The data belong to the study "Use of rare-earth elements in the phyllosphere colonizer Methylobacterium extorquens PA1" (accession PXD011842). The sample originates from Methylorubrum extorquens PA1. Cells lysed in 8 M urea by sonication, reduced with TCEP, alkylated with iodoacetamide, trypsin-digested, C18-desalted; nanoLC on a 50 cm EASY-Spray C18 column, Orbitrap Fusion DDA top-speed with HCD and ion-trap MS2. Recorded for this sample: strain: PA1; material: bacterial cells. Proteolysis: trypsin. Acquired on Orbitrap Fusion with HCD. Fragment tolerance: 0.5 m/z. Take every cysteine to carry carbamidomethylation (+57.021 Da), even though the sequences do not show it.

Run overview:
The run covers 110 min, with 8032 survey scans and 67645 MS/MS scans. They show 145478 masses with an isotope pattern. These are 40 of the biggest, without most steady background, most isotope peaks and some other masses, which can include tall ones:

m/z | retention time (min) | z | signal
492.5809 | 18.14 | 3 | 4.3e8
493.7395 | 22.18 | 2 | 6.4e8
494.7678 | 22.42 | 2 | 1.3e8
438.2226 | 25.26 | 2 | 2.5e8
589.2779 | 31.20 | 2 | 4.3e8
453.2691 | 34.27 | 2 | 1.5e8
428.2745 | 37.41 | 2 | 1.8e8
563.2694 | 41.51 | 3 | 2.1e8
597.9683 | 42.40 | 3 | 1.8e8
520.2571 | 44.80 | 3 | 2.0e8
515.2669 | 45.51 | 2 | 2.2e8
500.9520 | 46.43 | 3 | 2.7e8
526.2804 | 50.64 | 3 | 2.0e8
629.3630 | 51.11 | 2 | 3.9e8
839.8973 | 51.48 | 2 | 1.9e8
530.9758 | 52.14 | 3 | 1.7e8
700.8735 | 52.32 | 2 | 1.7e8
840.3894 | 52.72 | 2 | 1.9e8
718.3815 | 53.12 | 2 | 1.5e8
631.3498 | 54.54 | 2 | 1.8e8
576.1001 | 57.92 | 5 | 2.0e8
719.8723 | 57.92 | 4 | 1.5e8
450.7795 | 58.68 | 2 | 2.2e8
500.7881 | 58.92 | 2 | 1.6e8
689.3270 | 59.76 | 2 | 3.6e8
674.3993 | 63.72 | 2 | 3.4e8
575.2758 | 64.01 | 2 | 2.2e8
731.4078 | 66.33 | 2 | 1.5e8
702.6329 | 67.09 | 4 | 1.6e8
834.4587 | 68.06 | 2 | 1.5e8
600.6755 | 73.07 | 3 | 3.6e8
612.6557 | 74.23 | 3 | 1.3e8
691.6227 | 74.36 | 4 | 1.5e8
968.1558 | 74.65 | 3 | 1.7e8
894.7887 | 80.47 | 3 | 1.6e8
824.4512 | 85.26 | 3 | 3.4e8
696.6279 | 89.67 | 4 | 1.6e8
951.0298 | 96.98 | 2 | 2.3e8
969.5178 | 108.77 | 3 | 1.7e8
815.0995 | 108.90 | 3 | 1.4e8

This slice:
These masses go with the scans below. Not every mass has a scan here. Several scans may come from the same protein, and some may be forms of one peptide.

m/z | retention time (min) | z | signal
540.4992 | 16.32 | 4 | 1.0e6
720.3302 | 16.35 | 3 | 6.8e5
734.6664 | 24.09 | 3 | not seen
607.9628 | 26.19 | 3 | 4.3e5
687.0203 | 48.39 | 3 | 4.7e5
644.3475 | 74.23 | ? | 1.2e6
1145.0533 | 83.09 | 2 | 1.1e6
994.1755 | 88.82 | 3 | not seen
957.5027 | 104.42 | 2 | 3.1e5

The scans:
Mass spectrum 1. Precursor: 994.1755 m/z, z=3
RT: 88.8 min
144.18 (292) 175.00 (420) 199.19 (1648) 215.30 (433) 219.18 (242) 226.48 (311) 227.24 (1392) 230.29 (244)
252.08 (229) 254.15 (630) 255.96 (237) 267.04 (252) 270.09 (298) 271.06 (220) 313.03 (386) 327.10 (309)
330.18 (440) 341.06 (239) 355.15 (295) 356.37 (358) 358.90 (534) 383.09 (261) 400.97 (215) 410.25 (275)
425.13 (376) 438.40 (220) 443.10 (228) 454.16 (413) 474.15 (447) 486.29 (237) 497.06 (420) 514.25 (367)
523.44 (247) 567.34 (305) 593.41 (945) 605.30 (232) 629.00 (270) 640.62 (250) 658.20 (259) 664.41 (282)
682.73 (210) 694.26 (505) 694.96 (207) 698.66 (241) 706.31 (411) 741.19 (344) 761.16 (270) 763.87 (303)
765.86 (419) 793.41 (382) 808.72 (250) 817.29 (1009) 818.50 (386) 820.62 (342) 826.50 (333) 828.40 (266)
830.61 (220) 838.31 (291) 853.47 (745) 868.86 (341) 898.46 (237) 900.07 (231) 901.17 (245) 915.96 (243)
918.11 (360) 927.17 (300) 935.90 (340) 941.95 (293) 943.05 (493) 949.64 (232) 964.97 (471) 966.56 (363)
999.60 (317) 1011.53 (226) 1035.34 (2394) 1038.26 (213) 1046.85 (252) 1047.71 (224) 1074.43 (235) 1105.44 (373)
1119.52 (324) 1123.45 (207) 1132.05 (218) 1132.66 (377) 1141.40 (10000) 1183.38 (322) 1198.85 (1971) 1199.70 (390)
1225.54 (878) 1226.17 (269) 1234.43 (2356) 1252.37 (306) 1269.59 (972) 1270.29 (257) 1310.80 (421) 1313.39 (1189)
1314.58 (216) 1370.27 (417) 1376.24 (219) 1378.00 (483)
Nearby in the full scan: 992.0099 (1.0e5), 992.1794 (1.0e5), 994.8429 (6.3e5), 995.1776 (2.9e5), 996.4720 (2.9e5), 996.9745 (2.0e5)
Candidate: LLESAADPDGTIRPFSGATDIFITPGYR - confident, 99%
Explained peaks: 199.19 = a2, 227.24 = b2, 356.37 = b3, 514.25 = b5, 593.41 = y5, 706.31 = y6, 817.29 = y23-H2O³⁺, 853.47 = y7, 966.56 = y8, 1035.34 = y19²⁺, 1141.40 = y21²⁺, 1198.85 = y22²⁺, 1225.54 = y23-H2O²⁺ or y23-NH3²⁺, 1234.43 = y23²⁺, 1269.59 = y24²⁺, 1310.80 = y12, 1313.39 = y25²⁺ or b26-H2O²⁺

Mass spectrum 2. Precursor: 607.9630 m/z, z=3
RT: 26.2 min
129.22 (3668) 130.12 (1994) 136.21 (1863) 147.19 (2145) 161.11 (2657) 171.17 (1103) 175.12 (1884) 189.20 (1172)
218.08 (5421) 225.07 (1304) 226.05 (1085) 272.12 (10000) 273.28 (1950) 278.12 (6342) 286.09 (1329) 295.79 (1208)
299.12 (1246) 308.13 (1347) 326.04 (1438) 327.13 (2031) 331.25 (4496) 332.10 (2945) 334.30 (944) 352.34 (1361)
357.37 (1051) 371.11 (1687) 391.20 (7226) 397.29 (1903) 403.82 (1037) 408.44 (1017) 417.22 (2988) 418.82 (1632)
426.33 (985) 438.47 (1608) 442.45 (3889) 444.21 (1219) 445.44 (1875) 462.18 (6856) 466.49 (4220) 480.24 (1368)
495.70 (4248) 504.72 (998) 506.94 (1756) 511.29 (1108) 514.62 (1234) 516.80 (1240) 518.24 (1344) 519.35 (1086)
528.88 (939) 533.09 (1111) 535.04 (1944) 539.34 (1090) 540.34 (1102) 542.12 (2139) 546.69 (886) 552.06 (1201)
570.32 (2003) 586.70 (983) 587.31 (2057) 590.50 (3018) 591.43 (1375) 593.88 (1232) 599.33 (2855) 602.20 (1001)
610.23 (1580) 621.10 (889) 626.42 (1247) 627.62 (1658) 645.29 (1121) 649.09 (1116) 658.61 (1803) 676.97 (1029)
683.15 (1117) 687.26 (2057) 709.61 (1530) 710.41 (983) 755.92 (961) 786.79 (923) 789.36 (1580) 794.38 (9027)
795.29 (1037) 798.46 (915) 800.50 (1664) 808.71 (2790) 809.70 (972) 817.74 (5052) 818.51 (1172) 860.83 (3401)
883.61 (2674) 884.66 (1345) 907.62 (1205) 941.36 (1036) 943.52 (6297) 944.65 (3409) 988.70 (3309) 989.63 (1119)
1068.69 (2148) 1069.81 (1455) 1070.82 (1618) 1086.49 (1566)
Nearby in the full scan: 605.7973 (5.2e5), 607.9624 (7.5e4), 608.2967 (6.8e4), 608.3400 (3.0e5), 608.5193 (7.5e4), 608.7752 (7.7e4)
Candidate: TSDTSQTLGHPADAAPPR - confident, 99%
Explained peaks: 161.11 = a2, 175.12 = y1, 189.20 = b2, 272.12 = y2, 286.09 = b3-H2O, 466.49 = y9²⁺, 511.29 = y5, 514.62 = b10²⁺, 626.42 = y6, 709.61 = y14²⁺, 794.38 = y8, 795.29 = y8 isotope, 817.74 = y16²⁺, 860.83 = y17²⁺, 988.70 = y10, 989.63 = y10 isotope

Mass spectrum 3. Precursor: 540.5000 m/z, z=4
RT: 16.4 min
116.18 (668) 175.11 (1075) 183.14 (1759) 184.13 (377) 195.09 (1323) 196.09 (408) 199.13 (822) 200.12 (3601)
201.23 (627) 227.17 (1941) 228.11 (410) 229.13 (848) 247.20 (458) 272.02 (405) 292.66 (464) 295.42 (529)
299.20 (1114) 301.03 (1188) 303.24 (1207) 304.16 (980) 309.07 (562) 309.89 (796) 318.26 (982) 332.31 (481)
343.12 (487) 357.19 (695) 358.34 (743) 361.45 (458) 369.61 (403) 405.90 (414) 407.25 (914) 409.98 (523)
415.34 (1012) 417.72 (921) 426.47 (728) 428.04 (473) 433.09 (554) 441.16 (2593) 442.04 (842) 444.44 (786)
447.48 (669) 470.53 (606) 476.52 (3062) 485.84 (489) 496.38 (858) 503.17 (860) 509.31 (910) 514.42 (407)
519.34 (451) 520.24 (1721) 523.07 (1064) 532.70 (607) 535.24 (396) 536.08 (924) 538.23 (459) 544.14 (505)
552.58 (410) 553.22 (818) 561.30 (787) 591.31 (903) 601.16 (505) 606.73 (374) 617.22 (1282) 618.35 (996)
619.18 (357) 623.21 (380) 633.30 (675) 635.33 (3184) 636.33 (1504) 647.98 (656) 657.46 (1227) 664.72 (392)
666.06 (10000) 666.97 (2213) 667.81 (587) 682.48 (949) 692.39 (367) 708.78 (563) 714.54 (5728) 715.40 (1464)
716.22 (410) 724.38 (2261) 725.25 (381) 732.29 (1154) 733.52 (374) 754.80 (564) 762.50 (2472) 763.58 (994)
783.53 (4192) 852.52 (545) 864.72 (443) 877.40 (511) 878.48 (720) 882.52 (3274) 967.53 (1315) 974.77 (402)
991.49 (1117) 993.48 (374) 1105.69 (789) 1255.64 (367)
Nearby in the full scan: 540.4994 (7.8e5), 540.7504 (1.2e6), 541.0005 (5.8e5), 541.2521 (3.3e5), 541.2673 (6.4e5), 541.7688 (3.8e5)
Candidate: GHPNNDPPPELNDENSEKR - confident, 99%
Explained peaks: 175.11 = y1, 195.09 = b2, 303.24 = y2, 318.26 = b6²⁺, 415.34 = b8²⁺ or y3-NH3, 476.52 = y12³⁺, 496.38 = y8²⁺, 509.31 = y13³⁺, 519.34 = y4, 520.24 = b5, 536.08 = precursor-H2O⁴⁺, 553.22 = y9²⁺, 617.22 = b6-H2O or y10²⁺, 635.33 = b6, 636.33 = b6 isotope, 666.06 = y11²⁺, 714.54 = y12²⁺, 732.29 = b7, 762.50 = y6, 763.58 = y6 isotope, 991.49 = y8

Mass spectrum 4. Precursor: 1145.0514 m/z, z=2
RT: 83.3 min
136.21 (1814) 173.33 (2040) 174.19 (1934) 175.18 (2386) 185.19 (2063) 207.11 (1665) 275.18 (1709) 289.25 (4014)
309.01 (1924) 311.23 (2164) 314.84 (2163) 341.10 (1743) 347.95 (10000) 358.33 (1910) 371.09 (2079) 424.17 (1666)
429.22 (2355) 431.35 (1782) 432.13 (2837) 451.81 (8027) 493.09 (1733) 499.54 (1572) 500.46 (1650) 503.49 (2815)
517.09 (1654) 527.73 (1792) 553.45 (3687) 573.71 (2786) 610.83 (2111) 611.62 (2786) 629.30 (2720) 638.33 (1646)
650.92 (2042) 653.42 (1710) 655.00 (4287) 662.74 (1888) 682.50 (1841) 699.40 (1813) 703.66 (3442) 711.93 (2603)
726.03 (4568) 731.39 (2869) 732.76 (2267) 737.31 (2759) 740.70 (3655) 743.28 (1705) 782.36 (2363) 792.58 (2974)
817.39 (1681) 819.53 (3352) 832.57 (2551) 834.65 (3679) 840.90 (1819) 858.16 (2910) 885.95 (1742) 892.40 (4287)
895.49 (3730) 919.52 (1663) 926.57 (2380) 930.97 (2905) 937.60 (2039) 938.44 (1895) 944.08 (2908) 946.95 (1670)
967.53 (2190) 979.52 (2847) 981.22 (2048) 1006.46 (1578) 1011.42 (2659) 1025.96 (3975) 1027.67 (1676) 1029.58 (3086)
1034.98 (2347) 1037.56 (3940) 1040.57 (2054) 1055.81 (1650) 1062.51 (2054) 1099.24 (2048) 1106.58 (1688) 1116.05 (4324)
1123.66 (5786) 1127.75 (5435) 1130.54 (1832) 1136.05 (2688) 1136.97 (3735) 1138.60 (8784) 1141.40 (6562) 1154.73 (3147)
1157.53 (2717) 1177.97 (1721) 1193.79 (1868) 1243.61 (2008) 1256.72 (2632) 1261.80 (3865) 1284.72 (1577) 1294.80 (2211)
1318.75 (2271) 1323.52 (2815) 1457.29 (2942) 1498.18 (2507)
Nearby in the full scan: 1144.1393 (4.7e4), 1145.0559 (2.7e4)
Candidate: none found

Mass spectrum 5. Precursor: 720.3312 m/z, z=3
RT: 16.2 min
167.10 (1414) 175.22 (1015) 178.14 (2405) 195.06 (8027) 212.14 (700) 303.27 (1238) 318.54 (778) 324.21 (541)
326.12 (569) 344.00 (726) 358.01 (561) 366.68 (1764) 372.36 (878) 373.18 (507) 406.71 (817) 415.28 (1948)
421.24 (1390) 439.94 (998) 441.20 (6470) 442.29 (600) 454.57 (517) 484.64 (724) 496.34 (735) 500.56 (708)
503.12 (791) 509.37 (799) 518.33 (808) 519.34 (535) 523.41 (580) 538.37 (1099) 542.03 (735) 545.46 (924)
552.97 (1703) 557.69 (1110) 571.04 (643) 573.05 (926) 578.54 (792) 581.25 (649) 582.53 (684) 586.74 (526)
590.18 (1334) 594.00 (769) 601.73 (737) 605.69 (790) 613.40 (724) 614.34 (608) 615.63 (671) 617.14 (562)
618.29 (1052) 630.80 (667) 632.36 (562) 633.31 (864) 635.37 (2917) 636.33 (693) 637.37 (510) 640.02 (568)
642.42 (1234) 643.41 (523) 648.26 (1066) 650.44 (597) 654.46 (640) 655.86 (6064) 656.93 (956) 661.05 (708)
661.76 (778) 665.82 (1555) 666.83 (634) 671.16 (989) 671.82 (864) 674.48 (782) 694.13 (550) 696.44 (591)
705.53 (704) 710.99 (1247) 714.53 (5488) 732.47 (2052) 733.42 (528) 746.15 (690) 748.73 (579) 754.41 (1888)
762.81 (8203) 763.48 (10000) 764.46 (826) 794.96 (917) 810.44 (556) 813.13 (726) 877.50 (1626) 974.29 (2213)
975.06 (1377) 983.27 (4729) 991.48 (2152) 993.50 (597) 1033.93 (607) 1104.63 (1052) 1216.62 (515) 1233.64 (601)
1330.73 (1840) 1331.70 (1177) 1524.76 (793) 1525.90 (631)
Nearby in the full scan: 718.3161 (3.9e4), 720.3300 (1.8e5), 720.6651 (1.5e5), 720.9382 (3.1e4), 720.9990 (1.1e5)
The same neutral mass as scan 3, in a different charge state and at about the same time. The peaks in common include scan 3's b6, b7, y1, y2, y8, y8²⁺, y9²⁺ and y11²⁺.
Candidate: GHPNNDPPPELNDENSEKR - confident, 99%
Explained peaks: 167.10 = a2, 175.22 = y1, 195.06 = b2, 303.27 = y2, 366.68 = b7²⁺, 415.28 = y3-NH3 or b8²⁺, 496.34 = y8²⁺, 552.97 = y9²⁺, 618.29 = b6-NH3, 635.37 = b6, 636.33 = b6 isotope, 655.86 = y17³⁺, 665.82 = y11²⁺, 732.47 = b7, 733.42 = b7 isotope, 762.81 = y13²⁺, 877.50 = y7, 983.27 = y17²⁺, 991.48 = y8, 1104.63 = y9, 1216.62 = y10-NH3, 1233.64 = y10, 1330.73 = y11, 1331.70 = y11 isotope, 1524.76 = y13, 1525.90 = y13 isotope

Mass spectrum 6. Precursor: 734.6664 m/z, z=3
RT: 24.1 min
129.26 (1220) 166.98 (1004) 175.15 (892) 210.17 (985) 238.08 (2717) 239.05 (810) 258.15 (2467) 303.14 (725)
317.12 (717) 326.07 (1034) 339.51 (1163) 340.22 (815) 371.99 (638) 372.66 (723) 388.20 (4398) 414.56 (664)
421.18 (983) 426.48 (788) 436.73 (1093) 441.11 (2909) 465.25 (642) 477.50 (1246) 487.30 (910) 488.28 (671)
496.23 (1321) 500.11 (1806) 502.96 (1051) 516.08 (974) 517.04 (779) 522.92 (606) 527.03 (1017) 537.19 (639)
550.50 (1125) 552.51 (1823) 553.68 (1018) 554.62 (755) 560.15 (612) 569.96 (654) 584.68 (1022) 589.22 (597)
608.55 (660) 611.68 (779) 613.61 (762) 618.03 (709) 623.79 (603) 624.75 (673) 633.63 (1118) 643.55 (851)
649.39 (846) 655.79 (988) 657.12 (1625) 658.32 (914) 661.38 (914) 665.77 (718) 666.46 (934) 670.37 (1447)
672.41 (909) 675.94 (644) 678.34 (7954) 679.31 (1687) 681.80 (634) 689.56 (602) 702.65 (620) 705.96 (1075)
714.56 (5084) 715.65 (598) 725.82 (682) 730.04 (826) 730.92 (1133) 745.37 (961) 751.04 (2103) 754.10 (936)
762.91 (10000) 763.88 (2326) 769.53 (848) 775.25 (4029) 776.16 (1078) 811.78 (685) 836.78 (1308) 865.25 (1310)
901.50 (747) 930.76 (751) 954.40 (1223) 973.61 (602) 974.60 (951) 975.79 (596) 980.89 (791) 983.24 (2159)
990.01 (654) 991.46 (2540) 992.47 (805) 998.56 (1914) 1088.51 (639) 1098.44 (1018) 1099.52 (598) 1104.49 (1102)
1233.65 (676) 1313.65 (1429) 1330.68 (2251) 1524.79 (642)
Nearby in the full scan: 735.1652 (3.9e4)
Compared with scan 5, this peptide measures about 43.01 Da heavier. The peaks in common include scan 5's y9, y10, y11, y11²⁺, y13, y13²⁺, y17²⁺ and y17³⁺. Moved by the same mass, divided by the ion's charge: that scan's b2 to 238.08, b6 to 678.34, b7 to 775.25, b7²⁺ to 388.20.
Candidate: [+43.0058]-GHPNNDPPPELNDENSEKR - likely, 75%
Explained peaks: 175.15 = y1, 210.17 = a2, 238.08 = b2, 303.14 = y2, 388.20 = b7²⁺, 421.18 = a4, 436.73 = b8²⁺, 496.23 = y8²⁺, 655.79 = y17³⁺, 665.77 = y11²⁺, 678.34 = b6, 679.31 = b6 isotope, 714.56 = y12²⁺, 745.37 = y6-NH3, 762.91 = y13²⁺, 775.25 = b7, 776.16 = b7 isotope, 983.24 = y17²⁺, 991.46 = y8, 992.47 = y8 isotope, 1098.44 = b10, 1099.52 = b10 isotope, 1104.49 = y9, 1233.65 = y10, 1313.65 = y11-NH3, 1330.68 = y11, 1524.79 = y13

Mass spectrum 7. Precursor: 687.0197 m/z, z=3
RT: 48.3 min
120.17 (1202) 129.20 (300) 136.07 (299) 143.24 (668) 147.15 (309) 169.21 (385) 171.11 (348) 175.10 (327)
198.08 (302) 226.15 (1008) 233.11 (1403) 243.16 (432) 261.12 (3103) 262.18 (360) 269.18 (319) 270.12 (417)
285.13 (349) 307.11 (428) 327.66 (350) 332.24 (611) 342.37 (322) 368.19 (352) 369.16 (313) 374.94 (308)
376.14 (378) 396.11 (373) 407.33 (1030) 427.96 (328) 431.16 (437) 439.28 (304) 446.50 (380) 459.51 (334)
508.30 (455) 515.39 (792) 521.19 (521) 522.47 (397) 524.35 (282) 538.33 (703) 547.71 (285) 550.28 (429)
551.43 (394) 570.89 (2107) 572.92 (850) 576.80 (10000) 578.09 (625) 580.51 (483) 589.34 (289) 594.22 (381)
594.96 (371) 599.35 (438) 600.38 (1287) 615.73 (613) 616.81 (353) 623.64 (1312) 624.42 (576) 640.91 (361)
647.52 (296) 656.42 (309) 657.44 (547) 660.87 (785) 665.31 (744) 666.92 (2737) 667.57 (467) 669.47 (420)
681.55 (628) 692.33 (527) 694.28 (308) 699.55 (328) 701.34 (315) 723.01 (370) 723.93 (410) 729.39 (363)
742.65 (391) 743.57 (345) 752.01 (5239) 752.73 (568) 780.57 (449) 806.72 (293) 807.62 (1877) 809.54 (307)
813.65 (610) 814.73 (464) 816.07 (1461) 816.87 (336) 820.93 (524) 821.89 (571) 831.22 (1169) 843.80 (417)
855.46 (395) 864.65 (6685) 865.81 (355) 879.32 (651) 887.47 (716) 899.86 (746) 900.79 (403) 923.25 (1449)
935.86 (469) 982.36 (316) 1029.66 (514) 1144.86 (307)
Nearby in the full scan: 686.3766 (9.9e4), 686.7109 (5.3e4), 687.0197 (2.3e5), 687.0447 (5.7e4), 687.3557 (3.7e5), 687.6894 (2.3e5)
Candidate: FLAPQGISTDSEAGPKDVAR - confident, 99%
Explained peaks: 120.17 = imm. F, 175.10 = y1, 233.11 = a2, 261.12 = b2, 332.24 = b3, 407.33 = y8²⁺, 570.89 = y17-H2O³⁺, 572.92 = y11²⁺, 576.80 = y17³⁺, 600.38 = y18³⁺, 623.64 = y12²⁺ or b12²⁺, 666.92 = y13²⁺, 752.01 = y15²⁺, 816.07 = y16²⁺, 864.65 = y17²⁺, 1029.66 = y10

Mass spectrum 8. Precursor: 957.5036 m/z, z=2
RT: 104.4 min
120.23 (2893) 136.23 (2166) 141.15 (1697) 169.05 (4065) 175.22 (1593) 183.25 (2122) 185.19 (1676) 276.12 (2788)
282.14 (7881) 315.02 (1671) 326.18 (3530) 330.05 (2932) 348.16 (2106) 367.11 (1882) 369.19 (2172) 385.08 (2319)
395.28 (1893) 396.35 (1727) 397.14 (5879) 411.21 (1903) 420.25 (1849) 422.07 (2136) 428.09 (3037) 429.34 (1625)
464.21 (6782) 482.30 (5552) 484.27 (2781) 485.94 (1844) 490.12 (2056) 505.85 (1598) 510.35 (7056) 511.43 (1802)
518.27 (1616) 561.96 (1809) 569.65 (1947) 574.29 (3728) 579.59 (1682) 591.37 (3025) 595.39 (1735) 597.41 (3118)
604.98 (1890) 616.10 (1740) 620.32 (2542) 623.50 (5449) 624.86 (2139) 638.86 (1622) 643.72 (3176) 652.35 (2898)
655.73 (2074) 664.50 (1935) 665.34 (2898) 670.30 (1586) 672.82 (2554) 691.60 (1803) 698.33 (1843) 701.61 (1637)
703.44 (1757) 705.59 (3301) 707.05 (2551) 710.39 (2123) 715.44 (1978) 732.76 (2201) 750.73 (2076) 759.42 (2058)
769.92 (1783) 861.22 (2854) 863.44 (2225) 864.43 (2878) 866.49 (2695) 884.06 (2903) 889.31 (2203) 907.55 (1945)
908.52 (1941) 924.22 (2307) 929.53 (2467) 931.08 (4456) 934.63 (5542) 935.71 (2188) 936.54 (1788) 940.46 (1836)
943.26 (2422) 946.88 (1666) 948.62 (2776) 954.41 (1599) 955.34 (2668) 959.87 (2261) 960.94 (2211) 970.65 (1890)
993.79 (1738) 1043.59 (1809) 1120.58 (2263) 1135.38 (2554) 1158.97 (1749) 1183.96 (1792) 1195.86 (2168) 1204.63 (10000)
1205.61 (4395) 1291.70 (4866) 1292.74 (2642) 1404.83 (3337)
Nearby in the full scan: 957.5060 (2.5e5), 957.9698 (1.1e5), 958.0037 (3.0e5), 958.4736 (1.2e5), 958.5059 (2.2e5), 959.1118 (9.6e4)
Candidate: DLPALLSPGDALVFNDTR - confident, 99%
Explained peaks: 120.23 = imm. F, 175.22 = y1, 276.12 = y2, 326.18 = b3, 369.19 = a4, 397.14 = b4, 482.30 = a5, 510.35 = b5, 511.43 = b5 isotope, 595.39 = a6, 623.50 = b6, 652.35 = y5, 710.39 = b7, 759.42 = y14²⁺, 864.43 = y7, 948.62 = precursor-H2O²⁺, 1204.63 = y11, 1205.61 = y11 isotope, 1291.70 = y12, 1292.74 = y12 isotope, 1404.83 = y13

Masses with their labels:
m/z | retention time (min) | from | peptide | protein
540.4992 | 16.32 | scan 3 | GHPNNDPPPELNDENSEKR | SRPBCC family protein (A0AAX3WMX6)
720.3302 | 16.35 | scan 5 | GHPNNDPPPELNDENSEKR | SRPBCC family protein (A0AAX3WMX6)
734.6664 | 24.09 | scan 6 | [+43.0058]-GHPNNDPPPELNDENSEKR (uncertain) | SRPBCC family protein (A0AAX3WMX6), if the peptide is right
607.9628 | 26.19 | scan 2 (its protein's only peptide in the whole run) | TSDTSQTLGHPADAAPPR | recG (rests on one peptide)
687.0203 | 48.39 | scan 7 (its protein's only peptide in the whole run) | FLAPQGISTDSEAGPKDVAR | Metal ABC transporter substrate-binding protein (A0AAX3W9K9) (rests on one peptide)
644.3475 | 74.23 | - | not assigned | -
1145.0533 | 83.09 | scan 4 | not assigned | -
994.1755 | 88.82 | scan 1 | LLESAADPDGTIRPFSGATDIFITPGYR | queA
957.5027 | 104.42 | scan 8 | DLPALLSPGDALVFNDTR | queA

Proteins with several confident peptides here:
- Scans 1 and 8: 2 peptides of S-adenosylmethionine:tRNA ribosyltransferase-isomerase (queA, A9VX03, Methylorubrum extorquens). These scans cover residues 44-61 and 275-302 of its 368 residues.